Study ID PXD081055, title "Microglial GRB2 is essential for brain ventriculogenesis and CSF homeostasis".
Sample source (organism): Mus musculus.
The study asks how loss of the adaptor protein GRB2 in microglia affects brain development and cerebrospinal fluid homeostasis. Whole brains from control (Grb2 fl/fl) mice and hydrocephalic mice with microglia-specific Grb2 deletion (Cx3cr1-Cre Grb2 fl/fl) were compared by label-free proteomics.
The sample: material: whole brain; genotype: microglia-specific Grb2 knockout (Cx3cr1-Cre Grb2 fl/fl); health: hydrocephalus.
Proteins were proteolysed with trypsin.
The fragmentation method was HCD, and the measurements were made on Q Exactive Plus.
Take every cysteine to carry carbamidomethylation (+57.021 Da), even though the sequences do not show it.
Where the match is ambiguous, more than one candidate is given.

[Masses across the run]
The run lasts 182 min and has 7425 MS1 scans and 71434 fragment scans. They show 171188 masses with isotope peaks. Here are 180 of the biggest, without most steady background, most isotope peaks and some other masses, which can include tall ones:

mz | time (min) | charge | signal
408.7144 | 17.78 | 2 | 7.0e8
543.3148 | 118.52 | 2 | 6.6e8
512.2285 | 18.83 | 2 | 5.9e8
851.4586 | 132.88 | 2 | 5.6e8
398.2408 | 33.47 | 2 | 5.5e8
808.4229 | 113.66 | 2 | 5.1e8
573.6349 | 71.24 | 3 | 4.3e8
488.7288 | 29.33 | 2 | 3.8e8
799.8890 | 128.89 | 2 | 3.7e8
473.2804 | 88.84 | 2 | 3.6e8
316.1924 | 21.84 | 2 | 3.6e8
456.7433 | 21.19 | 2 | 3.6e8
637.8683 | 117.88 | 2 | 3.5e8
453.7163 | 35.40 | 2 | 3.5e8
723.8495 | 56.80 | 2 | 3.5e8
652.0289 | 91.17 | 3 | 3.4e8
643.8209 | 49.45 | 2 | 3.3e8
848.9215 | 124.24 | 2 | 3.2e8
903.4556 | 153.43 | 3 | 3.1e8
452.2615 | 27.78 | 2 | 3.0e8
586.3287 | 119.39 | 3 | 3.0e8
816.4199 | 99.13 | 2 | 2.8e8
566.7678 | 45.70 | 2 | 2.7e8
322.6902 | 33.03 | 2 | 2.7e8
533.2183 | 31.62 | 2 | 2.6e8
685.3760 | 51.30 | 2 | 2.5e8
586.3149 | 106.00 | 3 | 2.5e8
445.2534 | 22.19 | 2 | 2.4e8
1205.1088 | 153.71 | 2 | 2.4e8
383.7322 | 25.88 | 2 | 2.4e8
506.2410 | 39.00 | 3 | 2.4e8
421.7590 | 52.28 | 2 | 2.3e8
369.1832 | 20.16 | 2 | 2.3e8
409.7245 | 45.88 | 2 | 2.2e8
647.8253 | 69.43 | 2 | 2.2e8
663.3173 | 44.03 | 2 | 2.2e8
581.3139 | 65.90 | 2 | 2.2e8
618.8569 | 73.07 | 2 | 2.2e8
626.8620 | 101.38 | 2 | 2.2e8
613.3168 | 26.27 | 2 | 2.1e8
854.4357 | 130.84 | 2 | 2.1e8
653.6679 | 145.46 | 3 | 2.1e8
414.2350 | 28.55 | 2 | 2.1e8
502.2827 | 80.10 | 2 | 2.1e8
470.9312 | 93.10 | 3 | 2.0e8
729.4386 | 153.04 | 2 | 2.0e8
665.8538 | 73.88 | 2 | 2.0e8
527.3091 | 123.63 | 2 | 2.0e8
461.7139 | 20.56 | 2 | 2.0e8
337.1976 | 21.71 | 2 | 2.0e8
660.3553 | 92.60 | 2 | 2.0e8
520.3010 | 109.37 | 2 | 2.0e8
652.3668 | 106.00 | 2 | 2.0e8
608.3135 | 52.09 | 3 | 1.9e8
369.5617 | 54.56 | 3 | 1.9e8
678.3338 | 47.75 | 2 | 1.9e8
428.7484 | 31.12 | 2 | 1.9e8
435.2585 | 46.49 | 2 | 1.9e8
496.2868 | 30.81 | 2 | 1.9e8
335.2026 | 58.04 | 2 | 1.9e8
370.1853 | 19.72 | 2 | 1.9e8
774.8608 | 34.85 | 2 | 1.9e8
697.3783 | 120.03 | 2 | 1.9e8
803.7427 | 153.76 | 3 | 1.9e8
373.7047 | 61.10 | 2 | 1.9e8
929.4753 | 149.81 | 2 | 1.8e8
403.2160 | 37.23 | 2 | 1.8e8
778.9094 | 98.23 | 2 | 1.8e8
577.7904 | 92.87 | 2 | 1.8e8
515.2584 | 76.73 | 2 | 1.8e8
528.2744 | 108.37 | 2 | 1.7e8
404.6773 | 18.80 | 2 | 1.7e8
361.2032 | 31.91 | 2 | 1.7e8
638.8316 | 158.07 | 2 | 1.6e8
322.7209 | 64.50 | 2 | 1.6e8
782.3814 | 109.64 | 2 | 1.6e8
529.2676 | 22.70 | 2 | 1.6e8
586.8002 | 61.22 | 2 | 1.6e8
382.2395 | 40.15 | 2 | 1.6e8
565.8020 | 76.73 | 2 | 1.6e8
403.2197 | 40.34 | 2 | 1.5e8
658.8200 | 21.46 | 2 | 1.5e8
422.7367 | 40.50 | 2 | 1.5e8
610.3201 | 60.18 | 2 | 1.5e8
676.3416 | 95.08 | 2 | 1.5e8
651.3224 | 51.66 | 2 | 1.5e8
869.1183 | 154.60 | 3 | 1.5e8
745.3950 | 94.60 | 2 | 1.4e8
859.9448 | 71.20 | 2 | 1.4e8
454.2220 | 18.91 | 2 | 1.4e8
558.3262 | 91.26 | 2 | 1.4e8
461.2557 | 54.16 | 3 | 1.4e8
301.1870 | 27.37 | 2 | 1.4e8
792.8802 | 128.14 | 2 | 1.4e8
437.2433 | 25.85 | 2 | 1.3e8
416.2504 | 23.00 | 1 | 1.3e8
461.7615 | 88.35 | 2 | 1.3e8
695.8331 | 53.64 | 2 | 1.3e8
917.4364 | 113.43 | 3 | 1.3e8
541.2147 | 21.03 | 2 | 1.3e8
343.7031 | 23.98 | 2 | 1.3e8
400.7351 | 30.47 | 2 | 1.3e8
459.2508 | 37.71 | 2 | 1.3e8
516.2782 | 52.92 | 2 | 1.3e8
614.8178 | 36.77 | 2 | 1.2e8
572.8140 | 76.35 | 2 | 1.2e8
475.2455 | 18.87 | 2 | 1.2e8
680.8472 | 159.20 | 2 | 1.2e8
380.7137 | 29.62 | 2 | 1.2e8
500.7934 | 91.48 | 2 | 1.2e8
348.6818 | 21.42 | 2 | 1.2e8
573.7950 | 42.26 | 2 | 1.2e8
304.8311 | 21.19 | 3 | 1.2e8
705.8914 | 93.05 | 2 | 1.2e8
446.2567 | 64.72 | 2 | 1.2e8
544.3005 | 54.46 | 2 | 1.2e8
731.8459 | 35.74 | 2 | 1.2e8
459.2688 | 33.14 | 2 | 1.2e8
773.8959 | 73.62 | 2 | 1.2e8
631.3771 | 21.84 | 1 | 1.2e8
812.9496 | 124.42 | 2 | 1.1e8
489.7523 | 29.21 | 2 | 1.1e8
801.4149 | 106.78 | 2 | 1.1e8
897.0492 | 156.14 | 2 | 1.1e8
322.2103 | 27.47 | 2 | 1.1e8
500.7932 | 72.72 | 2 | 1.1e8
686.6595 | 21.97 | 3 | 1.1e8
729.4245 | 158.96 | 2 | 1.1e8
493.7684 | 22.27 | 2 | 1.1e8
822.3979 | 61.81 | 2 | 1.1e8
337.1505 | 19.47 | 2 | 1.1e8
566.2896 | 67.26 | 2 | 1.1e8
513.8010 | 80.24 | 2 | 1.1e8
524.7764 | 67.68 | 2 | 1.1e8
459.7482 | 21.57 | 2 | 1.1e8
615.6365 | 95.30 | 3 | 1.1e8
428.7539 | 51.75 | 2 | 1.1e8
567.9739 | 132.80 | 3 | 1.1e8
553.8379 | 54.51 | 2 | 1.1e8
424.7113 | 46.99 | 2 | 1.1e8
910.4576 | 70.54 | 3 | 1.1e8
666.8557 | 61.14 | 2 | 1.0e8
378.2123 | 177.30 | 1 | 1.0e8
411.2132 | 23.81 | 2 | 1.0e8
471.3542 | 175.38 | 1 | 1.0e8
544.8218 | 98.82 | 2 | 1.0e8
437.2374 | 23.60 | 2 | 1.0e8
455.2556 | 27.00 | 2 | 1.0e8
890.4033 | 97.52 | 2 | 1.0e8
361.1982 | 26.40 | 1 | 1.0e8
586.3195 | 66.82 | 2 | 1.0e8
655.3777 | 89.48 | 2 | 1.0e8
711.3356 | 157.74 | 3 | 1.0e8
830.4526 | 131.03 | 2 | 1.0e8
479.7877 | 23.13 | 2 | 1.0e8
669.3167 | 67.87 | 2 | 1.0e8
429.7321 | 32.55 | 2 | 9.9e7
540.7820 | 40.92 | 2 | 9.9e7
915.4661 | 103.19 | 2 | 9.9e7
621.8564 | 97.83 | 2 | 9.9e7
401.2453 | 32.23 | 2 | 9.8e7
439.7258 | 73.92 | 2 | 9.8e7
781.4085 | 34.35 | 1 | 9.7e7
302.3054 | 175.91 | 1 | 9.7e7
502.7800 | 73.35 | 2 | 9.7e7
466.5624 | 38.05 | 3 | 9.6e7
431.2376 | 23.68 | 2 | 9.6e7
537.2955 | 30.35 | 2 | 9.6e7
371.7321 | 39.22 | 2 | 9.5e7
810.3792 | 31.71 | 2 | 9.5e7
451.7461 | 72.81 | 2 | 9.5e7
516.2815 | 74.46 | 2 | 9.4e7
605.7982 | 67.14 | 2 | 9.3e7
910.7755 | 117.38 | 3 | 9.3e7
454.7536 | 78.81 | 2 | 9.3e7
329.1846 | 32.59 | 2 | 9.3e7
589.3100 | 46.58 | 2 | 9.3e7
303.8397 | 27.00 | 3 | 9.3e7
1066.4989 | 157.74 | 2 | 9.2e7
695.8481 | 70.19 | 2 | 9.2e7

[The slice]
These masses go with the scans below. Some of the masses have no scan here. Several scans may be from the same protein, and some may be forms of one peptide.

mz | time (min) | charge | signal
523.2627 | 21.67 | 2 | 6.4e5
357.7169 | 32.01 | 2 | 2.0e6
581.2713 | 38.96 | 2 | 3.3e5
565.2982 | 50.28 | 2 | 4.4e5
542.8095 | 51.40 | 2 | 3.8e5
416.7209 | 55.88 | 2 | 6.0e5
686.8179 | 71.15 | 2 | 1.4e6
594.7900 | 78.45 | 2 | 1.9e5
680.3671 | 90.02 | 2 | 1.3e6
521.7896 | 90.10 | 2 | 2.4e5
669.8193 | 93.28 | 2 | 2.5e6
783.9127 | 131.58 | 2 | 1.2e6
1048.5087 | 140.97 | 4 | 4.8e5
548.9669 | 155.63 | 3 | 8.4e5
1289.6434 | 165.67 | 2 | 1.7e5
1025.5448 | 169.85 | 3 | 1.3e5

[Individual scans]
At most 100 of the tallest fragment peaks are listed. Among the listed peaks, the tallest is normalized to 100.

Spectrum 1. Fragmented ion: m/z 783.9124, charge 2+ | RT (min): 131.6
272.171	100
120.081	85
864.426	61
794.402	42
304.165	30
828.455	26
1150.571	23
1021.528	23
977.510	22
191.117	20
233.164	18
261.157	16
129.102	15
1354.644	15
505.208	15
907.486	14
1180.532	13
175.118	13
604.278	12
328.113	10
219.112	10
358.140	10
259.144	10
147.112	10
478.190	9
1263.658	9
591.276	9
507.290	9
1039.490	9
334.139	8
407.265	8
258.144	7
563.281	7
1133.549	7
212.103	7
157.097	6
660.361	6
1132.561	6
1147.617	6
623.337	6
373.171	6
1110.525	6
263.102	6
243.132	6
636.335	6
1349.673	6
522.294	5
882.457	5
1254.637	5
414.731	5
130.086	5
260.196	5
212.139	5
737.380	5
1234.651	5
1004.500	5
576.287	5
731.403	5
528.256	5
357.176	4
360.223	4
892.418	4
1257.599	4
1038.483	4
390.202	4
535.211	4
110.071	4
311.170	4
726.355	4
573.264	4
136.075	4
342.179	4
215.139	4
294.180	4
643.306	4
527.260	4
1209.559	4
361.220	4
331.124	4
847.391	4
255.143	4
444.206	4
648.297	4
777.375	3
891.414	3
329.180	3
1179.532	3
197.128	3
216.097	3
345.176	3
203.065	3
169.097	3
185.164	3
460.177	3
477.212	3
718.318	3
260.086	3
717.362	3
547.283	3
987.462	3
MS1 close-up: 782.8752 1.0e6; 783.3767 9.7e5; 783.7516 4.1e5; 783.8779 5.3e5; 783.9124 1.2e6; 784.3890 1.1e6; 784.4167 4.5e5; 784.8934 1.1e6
Fragment ions:
y1: 147.112
y2: 260.196
y3: 407.265
y4: 522.294
y5: 623.337
y6: 737.380
y7: 794.402
y8: 907.486
y9: 1021.528
y10: 1150.571
y11: 1263.658
b2: 157.097
b3: 304.165
y1-NH3: 130.086
y7-NH3: 777.375
y9-NH3: 1004.500
y10-H2O: 1132.561
y10-NH3: 1133.549
b6-NH3: 643.306
a2: 129.102
internal NTD: 331.124
internal LEN: 357.176
internal FLE: 390.202
imm(F): 120.081
Best match: GVFLENLGNTDFIK
How sure: confident
Likely also present: AFDSGIIPMEFVNK (2+, m/z 784.40): b2 219.112, y2 261.157, b3 334.139, y3 360.223, b5 478.190, y4 507.290, b6 591.276, y5 636.335, y7 864.426, y8 977.510, y10 1147.617, y11 1234.651, y12 1349.673

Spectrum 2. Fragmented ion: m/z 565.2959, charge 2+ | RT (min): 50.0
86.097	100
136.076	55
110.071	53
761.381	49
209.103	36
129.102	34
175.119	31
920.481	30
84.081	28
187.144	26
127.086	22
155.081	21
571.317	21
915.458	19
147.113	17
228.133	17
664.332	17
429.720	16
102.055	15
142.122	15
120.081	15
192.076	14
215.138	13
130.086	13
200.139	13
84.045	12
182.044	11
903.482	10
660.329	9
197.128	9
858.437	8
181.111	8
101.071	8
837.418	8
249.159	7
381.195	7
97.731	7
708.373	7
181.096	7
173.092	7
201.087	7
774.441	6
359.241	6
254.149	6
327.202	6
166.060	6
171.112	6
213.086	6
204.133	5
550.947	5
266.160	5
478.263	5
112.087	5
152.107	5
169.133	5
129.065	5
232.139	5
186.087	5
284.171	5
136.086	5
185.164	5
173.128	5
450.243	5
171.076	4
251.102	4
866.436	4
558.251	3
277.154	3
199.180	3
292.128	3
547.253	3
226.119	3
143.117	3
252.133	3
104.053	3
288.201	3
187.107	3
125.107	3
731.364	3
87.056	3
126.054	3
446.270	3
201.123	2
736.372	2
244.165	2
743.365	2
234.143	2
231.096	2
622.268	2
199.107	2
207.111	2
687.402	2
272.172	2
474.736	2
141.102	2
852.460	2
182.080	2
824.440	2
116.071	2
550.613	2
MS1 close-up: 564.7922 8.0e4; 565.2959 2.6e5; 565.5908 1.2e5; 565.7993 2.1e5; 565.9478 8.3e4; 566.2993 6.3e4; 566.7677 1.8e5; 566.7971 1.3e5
Fragment ions:
y1: 147.113
y2: 204.133
y6: 664.332
y7: 761.381
y7 2+: 381.195
y8: 858.437
y8 2+: 429.720
y9: 915.458
b2: 215.138
y1-H2O: 129.102
y1-NH3: 130.086
y2-NH3: 187.107
y7-H2O: 743.365
b2-H2O: 197.128
b3-H2O: 254.149
a2: 187.144
a3: 244.165
internal GPP: 252.133
imm(E-H2O): 84.045
imm(K-NH3): 84.081
imm(L/I): 86.097
imm(E): 102.055
imm(F): 120.081
Best match: LTGPPPSFEGK
How sure: confident

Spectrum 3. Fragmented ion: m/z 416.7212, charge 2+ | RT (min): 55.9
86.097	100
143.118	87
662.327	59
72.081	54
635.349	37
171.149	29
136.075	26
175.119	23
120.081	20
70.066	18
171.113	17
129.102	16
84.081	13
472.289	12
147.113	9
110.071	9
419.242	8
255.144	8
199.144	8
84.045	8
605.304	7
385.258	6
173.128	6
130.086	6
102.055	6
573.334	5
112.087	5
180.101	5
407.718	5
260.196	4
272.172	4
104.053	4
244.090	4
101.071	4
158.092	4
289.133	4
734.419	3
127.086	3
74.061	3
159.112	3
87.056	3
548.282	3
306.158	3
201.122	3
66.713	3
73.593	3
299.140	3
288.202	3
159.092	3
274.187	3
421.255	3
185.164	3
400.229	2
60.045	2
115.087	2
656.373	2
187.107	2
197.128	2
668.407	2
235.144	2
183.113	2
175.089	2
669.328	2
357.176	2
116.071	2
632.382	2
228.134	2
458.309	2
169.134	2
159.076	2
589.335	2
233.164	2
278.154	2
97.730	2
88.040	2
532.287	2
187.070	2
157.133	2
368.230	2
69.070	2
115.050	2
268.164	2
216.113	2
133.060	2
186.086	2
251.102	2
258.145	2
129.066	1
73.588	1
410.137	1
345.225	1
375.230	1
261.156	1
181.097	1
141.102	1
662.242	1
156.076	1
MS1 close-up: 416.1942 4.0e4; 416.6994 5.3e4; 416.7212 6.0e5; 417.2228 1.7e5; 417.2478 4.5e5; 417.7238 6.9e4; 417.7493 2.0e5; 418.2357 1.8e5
Fragment ions:
y1: 175.119
y2: 306.158
y3: 419.242
y4: 548.282
y5: 605.304
y6: 662.327
b2: 171.113
b3: 228.134
y1-NH3: 158.092
y2-NH3: 289.133
a2: 143.118
precursor-H2O 2+: 407.718
internal GG-CO: 87.056
internal GG: 115.050
internal GE-CO: 159.076
internal GE: 187.070
internal LGGE: 357.176
imm(E-H2O): 84.045
imm(L/I): 86.097
imm(E): 102.055
imm(M): 104.053
imm(R-NH3): 112.087
Best match: GLGGELMR
How sure: confident

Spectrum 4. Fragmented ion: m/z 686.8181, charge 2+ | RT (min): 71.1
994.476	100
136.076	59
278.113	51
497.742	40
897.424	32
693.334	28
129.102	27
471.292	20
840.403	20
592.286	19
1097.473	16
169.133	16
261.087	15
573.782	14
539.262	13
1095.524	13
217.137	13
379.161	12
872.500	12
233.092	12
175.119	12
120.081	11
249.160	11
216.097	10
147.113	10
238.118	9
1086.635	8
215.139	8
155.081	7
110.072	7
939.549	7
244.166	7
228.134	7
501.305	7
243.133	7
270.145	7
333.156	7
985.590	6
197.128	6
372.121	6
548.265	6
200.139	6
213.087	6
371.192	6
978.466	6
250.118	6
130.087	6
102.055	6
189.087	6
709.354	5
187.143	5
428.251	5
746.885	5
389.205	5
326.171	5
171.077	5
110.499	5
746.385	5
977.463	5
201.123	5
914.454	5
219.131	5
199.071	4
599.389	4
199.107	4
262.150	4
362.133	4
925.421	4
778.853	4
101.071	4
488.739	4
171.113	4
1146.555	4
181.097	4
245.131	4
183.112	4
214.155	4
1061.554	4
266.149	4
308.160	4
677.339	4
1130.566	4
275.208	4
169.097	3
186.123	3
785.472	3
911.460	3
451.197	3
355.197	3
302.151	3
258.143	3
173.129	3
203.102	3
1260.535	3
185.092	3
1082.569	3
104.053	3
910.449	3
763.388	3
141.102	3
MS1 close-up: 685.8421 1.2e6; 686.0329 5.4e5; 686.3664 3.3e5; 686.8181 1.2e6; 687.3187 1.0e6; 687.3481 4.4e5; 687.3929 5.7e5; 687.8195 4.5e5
Fragment ions:
y1: 175.119
y2: 262.150
y5: 592.286
y6: 693.334
y7: 840.403
y8: 897.424
y9: 994.476
y9 2+: 497.742
y10: 1095.524
y10 2+: 548.265
b2: 278.113
b3: 379.161
y9-H2O 2+: 488.739
y10-H2O 2+: 539.262
b2-NH3: 261.087
b3-NH3: 362.133
a2: 250.118
internal PG: 155.081
internal TP-CO: 171.113
internal LS-CO: 173.129
internal TP-H2O: 181.097
internal LS-H2O: 183.112
internal TP: 199.107
internal LS: 201.123
internal NT: 216.097
internal PGF: 302.151
imm(F): 120.081
imm(Y): 136.076
Best match: YNTPGFTGCLSR
How sure: confident
Likely also present: LYGDTDYLEER (2+, m/z 687.31): y5 709.354, y7 925.421, y9 1097.473, y10 1260.535

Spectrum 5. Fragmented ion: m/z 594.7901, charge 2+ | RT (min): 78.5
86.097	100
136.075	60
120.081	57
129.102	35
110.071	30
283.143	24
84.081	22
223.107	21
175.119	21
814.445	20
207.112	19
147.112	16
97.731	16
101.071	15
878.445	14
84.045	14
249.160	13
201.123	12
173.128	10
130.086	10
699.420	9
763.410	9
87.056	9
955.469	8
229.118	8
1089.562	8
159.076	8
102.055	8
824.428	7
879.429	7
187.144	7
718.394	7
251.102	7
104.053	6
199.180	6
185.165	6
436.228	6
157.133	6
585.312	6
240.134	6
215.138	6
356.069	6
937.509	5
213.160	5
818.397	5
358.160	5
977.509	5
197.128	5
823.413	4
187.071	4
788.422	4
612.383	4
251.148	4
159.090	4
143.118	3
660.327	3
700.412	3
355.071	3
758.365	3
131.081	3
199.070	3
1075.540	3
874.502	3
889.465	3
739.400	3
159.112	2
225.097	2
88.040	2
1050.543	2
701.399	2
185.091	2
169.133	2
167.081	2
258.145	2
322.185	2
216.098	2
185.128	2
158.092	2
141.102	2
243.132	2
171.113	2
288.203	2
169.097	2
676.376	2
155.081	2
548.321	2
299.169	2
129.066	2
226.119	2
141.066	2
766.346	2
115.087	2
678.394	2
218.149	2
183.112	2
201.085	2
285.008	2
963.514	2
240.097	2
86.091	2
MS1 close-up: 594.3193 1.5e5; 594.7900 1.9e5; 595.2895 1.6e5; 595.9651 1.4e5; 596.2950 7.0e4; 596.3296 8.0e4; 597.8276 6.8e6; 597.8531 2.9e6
Fragment ions:
y1: 175.119
y2: 288.203
y4: 548.321
y6: 676.376
y7: 763.410
y8: 878.445
y1-NH3: 158.092
y6-CH4SO: 612.383
y8-CH4SO: 814.445
y9-CH4SO: 977.509
a2: 283.143
internal SGA: 216.098
imm(L/I): 86.097
imm(D): 88.040
imm(M): 104.053
imm(F): 120.081
imm(Y): 136.075
Best match: FYDSGAIM[Oxidation]LR
How sure: confident

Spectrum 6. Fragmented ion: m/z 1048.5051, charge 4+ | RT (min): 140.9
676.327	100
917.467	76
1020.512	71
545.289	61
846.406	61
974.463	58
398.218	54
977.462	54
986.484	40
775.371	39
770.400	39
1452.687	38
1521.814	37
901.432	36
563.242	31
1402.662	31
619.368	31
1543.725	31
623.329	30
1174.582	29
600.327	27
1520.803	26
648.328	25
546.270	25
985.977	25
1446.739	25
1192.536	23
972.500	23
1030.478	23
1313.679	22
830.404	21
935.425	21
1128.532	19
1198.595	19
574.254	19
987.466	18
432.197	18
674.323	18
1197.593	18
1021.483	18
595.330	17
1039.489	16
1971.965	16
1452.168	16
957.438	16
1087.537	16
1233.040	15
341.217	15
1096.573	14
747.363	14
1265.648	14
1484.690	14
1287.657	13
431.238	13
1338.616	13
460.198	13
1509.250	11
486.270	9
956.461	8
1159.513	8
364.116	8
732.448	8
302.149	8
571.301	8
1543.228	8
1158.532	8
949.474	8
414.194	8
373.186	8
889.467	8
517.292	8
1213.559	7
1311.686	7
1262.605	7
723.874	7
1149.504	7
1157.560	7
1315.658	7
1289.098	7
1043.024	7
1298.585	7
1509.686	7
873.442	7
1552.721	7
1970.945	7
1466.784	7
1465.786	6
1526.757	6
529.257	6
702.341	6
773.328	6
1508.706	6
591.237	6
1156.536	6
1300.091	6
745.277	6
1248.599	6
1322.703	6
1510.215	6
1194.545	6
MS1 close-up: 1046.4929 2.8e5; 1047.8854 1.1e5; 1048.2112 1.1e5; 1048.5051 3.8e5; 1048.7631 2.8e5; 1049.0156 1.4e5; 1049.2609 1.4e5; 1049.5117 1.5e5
Fragment ions:
y3: 431.238
y4: 546.270
y5: 674.323
y6: 775.371
y7: 846.406
y8: 974.463
y9: 1087.537
y10: 1174.582
y11: 1287.657
b8: 935.425
b21 2+: 1213.559
b23 2+: 1338.616
b25 2+: 1452.687
b27 2+: 1552.721
y8-H2O: 956.461
y8-NH3: 957.438
y10-NH3: 1157.560
b22-NH3 2+: 1248.599
b27-H2O 2+: 1543.725
Best match: LN[Deamidated]LFTTDEEEEHAALSRPEELSYEVISIQATQDQQR
How sure: unlikely
Alternatives: LNLFTTDEEEEHAALSRPEELSYEVISIQATQDQQR as its M+1 isotope (unlikely)

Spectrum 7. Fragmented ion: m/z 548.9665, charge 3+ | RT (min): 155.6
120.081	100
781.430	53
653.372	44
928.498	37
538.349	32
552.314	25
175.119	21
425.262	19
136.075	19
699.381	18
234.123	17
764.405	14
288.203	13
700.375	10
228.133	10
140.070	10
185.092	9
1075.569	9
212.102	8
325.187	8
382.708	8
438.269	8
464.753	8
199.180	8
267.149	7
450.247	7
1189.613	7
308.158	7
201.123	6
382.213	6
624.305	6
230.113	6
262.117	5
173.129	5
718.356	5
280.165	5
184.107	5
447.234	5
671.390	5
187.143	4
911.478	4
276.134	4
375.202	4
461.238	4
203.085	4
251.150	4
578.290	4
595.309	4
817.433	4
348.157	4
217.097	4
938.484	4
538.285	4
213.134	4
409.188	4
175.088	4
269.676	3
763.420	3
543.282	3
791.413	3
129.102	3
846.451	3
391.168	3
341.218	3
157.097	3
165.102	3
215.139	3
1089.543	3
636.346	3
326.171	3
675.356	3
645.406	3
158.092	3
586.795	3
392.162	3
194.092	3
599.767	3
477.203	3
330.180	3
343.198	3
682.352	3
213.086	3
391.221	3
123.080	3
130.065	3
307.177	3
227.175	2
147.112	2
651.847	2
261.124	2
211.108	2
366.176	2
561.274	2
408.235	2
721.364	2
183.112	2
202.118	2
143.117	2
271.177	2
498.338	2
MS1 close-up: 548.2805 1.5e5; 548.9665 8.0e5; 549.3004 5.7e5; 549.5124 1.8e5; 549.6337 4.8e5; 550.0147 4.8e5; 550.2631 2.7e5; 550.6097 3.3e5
Fragment ions:
y1: 175.119
y2: 288.203
y3: 425.262
y3 2+: 213.134
y4: 538.349
y4 2+: 269.676
y5: 653.372
y6: 781.430
y6 2+: 391.221
y7: 928.498
y7 2+: 464.753
y8: 1075.569
y8 2+: 538.285
y9: 1189.613
y9 2+: 595.309
y10 2+: 651.847
b2: 230.113
b3: 343.198
y1-NH3: 158.092
y2-NH3: 271.177
y3-NH3: 408.235
y5-NH3: 636.346
y6-H2O: 763.420
y6-NH3: 764.405
y6-H2O 2+: 382.213
y6-NH3 2+: 382.708
y7-NH3: 911.478
y9-NH3 2+: 586.795
b2-H2O: 212.102
b2-NH3: 213.086
b3-H2O: 325.187
b3-NH3: 326.171
b4-H2O: 438.269
b5-H2O: 552.314
b6-H2O: 699.381
b7-H2O: 846.451
b9-H2O: 1089.543
a2: 202.118
internal TL-CO: 187.143
internal LL-CO: 199.180
internal TL: 215.139
internal LL: 227.175
internal LN: 228.133
internal NF-CO: 234.123
internal LH: 251.150
internal NF: 262.117
internal FQ: 276.134
internal LLN: 341.218
internal DLH: 366.176
internal LNF: 375.202
internal NFF: 409.188
imm(F): 120.081
Best match: QTLLNFFQDLHIR
How sure: confident

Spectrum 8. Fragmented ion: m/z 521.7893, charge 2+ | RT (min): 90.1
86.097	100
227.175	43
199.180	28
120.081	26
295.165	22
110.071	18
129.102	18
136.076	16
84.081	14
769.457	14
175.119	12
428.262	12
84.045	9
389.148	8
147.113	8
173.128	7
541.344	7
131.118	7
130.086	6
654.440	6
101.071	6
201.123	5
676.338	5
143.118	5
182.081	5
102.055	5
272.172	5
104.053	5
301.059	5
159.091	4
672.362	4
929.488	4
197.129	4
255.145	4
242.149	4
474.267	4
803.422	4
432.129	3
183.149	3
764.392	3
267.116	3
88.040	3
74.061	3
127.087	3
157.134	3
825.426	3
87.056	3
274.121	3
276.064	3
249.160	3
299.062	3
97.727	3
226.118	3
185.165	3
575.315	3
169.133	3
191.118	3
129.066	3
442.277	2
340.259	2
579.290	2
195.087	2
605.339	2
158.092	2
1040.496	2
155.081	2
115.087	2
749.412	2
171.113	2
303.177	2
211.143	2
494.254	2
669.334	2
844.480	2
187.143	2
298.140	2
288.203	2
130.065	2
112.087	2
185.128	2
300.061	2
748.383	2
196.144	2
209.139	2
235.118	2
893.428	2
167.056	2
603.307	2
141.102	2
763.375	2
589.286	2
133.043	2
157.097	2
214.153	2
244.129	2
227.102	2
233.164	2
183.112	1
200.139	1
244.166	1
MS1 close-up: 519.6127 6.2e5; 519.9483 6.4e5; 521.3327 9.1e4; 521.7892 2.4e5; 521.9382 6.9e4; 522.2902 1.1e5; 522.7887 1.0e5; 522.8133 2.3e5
Fragment ions:
y1: 175.119
y2: 272.172
y4: 428.262
y5: 541.344
y7: 769.457
y8: 929.488
b2: 274.121
b3: 389.148
y1-NH3: 158.092
y2-NH3: 255.145
imm(L/I): 86.097
imm(D): 88.040
imm(R-NH3): 112.087
imm(C(cam)): 133.043
Best match: LCDLLGVPR
How sure: probable

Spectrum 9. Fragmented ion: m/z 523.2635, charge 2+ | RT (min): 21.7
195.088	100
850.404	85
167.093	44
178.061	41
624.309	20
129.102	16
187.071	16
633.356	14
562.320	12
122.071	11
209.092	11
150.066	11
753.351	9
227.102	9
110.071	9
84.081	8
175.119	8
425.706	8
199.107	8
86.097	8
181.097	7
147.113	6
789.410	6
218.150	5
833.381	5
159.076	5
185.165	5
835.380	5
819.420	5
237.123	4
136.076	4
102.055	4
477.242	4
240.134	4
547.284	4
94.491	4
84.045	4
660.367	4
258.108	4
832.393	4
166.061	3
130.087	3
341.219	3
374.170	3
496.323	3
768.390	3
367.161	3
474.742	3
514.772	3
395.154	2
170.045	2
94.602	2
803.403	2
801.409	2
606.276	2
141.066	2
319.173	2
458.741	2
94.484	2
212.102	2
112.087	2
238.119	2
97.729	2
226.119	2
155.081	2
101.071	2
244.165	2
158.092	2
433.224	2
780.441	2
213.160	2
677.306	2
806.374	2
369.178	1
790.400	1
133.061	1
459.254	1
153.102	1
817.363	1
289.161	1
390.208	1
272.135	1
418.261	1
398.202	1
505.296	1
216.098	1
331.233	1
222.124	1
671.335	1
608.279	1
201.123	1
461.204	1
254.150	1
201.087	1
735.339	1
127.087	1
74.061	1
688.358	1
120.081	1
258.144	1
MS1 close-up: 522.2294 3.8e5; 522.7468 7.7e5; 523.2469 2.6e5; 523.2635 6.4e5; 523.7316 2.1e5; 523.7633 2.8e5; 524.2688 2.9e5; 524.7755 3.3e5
Fragment ions:
y1: 147.113
y2: 218.150
y3: 331.233
y5: 505.296
y6: 562.320
y7: 633.356
y9: 819.420
y10 2+: 458.741
b2: 227.102
y1-H2O: 129.102
y1-NH3: 130.087
y2-NH3: 201.123
y9-H2O: 801.409
b2-H2O: 209.092
b4-H2O: 395.154
a1: 102.055
a2: 199.107
imm(E-H2O): 84.045
imm(K-NH3): 84.081
imm(L/I): 86.097
Best match: EPGEAGSSIAK
How sure: confident
Likely also present: GHPEFSTNR (2+, m/z 522.75): y1 175.119, b2 195.088, y2 289.161, y3 390.208, y4 477.242, y5 624.309, y6 753.351, y7 850.404

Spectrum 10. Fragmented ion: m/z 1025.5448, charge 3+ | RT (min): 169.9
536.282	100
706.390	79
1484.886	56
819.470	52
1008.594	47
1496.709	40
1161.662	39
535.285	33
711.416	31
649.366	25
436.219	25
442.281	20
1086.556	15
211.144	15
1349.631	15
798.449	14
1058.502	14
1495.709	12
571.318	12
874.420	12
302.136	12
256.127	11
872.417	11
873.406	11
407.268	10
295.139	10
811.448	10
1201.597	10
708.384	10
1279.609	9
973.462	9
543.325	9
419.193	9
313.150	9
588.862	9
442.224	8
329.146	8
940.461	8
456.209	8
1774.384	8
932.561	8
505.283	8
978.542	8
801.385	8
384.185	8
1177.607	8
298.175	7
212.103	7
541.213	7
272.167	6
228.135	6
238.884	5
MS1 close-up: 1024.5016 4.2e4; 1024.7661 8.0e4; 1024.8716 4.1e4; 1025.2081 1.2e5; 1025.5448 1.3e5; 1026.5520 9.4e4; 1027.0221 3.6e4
Fragment ions:
y4: 536.282
y5: 649.366
y6: 706.390
y7: 819.470
y8: 932.561
y10: 1161.662
y13: 1484.886
b3: 302.136
b8: 873.406
b10: 1058.502
b5-H2O: 456.209
internal PL: 211.144
internal APS: 256.127
internal PSQ-H2O: 295.139
internal PSQ: 313.150
internal APSQ: 384.185
Best match: SDVATVNWNAPSQAFPLITQLLGLPTYR as its M+2 isotope
How sure: probable

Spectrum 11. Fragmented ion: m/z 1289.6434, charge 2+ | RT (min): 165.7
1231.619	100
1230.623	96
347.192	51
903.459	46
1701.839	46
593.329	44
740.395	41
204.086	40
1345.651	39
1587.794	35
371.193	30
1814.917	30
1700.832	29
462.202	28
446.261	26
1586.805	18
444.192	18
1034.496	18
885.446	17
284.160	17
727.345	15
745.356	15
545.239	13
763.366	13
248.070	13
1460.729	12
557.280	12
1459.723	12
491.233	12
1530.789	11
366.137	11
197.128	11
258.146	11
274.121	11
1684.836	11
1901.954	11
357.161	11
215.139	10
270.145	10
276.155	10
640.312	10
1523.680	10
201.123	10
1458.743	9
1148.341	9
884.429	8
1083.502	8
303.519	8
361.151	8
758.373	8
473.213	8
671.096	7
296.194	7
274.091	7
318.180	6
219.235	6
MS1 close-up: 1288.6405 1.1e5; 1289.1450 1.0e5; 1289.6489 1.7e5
Fragment ions:
y2: 276.155
y3: 347.192
y4: 446.261
y5: 593.329
y6: 740.395
y7: 903.459
y8: 1034.496
y10: 1230.623
y11: 1345.651
y12: 1458.743
y14: 1586.805
y16: 1814.917
y17: 1901.954
b2: 215.139
b4: 462.202
b7: 763.366
y2-H2O: 258.146
y7-H2O: 885.446
b2-H2O: 197.128
b3-H2O: 284.160
b4-H2O: 444.192
b5-H2O: 557.280
b7-H2O: 745.356
internal SL: 201.123
internal SC: 248.070
internal CL: 274.121
internal FVA: 318.180
internal SCL: 361.151
internal PVMY: 491.233
y10 isotope: 1231.619
Best match: ITSCLTSLN[Deamidated]GALDPVMYFFVAEK as its M+1 isotope
How sure: possible
Alternatives: ITSCLTSLNGALDPVMYFFVAEK as its M+2 isotope (unlikely)

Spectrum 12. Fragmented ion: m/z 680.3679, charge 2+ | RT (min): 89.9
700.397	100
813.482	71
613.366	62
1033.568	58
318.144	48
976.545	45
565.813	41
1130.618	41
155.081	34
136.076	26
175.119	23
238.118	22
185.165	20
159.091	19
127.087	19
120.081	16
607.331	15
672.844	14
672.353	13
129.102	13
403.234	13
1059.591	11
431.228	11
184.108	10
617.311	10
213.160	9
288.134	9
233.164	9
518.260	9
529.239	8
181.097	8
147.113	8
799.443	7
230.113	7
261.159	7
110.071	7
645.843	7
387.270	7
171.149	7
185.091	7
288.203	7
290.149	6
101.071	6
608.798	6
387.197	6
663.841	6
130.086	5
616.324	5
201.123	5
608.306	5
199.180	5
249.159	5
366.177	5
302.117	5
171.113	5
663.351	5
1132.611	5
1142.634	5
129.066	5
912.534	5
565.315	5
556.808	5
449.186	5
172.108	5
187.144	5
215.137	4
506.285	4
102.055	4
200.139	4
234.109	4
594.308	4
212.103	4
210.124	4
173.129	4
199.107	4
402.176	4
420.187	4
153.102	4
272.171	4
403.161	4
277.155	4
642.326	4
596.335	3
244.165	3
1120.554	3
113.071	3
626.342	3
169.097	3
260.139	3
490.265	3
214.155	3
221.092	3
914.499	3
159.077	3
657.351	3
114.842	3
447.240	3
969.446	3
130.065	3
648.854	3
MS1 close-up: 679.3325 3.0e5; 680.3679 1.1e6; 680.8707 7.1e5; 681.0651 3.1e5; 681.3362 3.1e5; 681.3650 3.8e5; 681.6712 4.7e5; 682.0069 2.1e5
Fragment ions: nothing assigned
Best match: not identified

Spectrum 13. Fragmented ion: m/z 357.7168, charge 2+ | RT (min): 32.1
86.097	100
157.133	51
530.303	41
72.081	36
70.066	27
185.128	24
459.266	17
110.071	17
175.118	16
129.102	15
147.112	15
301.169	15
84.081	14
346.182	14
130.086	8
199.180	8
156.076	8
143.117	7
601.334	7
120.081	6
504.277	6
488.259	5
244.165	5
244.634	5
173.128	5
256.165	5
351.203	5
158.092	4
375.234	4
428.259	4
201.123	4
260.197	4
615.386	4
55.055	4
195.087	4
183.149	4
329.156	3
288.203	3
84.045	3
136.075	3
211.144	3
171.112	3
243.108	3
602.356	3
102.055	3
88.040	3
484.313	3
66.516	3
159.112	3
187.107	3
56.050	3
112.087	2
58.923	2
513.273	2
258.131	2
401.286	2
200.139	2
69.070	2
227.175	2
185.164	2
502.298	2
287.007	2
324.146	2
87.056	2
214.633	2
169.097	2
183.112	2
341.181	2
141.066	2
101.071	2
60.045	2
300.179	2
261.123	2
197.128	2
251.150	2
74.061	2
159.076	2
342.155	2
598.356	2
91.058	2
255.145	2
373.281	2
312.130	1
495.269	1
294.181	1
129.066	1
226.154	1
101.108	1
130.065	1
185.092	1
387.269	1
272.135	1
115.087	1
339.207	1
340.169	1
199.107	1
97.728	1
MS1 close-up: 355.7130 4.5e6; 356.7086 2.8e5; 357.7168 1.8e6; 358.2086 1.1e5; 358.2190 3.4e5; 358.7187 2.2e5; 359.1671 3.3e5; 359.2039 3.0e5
Fragment ions:
y1: 175.118
y3: 346.182
y4: 459.266
y5: 530.303
b2: 185.128
b3: 256.165
y1-NH3: 158.092
y2-NH3: 272.135
y3-NH3: 329.156
y5-NH3: 513.273
a2: 157.133
internal LG-CO: 143.117
internal LG: 171.112
imm(L/I): 86.097
imm(N): 87.056
imm(R-NH3): 112.087
Best match: ALALGNR
How sure: likely

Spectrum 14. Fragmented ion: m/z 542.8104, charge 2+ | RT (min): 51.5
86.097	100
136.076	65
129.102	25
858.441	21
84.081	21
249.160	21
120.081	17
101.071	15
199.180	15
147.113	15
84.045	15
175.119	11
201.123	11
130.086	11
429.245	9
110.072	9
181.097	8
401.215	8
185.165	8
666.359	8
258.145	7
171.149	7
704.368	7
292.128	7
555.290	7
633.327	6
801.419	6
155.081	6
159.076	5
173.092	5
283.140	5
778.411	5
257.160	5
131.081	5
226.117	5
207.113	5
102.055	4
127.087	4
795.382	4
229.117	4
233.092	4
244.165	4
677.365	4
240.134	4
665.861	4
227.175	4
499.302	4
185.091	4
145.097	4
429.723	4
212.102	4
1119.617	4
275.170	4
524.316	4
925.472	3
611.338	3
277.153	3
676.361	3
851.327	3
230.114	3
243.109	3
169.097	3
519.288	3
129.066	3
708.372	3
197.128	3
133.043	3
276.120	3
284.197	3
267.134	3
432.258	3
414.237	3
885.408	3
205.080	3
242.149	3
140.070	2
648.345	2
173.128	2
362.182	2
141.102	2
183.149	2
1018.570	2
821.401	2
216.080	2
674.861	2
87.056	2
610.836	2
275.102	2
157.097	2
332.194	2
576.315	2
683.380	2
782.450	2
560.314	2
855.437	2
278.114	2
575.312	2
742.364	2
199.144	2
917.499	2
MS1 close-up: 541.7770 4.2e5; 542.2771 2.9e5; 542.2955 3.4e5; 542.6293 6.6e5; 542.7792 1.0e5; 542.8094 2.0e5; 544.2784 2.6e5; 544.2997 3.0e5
Fragment ions:
y1: 175.119
y4: 432.258
y5: 519.288
y6: 633.327
y7: 704.368
y8: 801.419
y8 2+: 401.215
y9: 858.441
y9 2+: 429.723
b2: 227.175
b3: 284.197
a2: 199.180
internal GPA: 226.117
internal SGL-H2O: 240.134
internal SGL: 258.145
internal PAN: 283.140
imm(L/I): 86.097
imm(N): 87.056
Best match: LLGPANSGLSR
How sure: confident

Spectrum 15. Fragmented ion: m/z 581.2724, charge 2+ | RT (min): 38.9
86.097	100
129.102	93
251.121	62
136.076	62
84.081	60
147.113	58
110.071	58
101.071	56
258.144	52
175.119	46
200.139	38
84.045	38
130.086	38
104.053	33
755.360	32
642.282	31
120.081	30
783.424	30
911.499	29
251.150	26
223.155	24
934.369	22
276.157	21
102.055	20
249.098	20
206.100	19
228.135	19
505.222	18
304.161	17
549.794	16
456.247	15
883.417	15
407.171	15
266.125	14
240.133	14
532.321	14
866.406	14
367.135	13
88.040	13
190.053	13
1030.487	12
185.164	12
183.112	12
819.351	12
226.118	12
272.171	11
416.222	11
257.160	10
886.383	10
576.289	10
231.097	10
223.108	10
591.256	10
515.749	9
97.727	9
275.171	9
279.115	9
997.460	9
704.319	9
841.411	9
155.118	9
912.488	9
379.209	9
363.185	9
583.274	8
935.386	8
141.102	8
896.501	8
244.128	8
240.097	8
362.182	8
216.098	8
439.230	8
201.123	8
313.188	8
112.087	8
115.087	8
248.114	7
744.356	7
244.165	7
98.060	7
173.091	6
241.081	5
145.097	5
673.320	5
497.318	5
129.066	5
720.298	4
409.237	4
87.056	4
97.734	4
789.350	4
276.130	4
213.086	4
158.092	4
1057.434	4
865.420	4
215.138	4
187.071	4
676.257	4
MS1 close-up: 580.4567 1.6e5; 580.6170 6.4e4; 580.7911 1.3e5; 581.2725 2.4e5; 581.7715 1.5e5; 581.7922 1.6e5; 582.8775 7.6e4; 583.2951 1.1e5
Fragment ions:
y1: 147.113
y2: 276.157
y4: 505.222
y5: 642.282
y6: 755.360
y7: 883.417
y8: 1030.487
y8 2+: 515.749
b2: 279.115
b3: 407.171
b7: 886.383
y1-H2O: 129.102
y1-NH3: 130.086
y2-H2O: 258.144
y7-H2O: 865.420
y7-NH3: 866.406
a2: 251.121
internal HND: 367.135
internal QLH: 379.209
imm(E-H2O): 84.045
imm(K-NH3): 84.081
imm(L/I): 86.097
imm(N): 87.056
imm(D): 88.040
imm(Q): 101.071
imm(E): 102.055
imm(M): 104.053
imm(H): 110.071
imm(F): 120.081
Best match: MFQLHNDEK
How sure: confident

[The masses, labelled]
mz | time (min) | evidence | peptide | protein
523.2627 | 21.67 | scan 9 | EPGEAGSSIAK | Tbcd
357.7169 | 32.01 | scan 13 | ALALGNR (uncertain) | Gpr17, if the peptide is right
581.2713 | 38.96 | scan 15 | MFQLHNDEK | Acot9
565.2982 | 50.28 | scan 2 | LTGPPPSFEGK | Gpr17
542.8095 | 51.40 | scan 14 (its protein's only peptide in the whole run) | LLGPANSGLSR | Nme7 (rests on one peptide)
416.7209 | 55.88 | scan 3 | GLGGELMR | Tbcd
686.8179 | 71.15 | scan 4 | YNTPGFTGCLSR | Cntnap2
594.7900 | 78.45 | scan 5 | FYDSGAIM[Oxidation]LR | Rundc3a
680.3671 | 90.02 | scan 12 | not assigned | -
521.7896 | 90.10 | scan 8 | LCDLLGVPR | Tbcd
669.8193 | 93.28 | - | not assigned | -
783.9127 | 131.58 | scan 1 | GVFLENLGNTDFIK | Cntnap2
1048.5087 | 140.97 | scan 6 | LN[Deamidated]LFTTDEEEEHAALSRPEELSYEVISIQATQDQQR (only a guess) | Oscp1, if the peptide is right
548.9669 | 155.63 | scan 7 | QTLLNFFQDLHIR | Oscp1
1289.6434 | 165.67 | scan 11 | ITSCLTSLN[Deamidated]GALDPVMYFFVAEK as its M+1 isotope (uncertain) | Gpr17
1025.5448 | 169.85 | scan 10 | SDVATVNWNAPSQAFPLITQLLGLPTYR as its M+2 isotope | Tbcd

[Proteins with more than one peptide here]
- Scans 1 and 4: 2 peptides of Contactin-associated protein-like 2 (Cntnap2, Q9CPW0). These scans cover residues 834-847 and 1171-1182 of its 1332 residues.
- Scans 2 and 11: 2 peptides of Uracil nucleotide/cysteinyl leukotriene receptor (Gpr17, Q6NS65). These scans cover residues 281-303 and 317-327 of its 339 residues. Scan 13 may belong here too.
- Scans 3, 8, 9 and 10: 4 peptides of Tubulin-specific chaperone D (Tbcd, Q8BYA0). These scans cover residues 672-679, 746-756, 955-982 and 1177-1185 of its 1196 residues.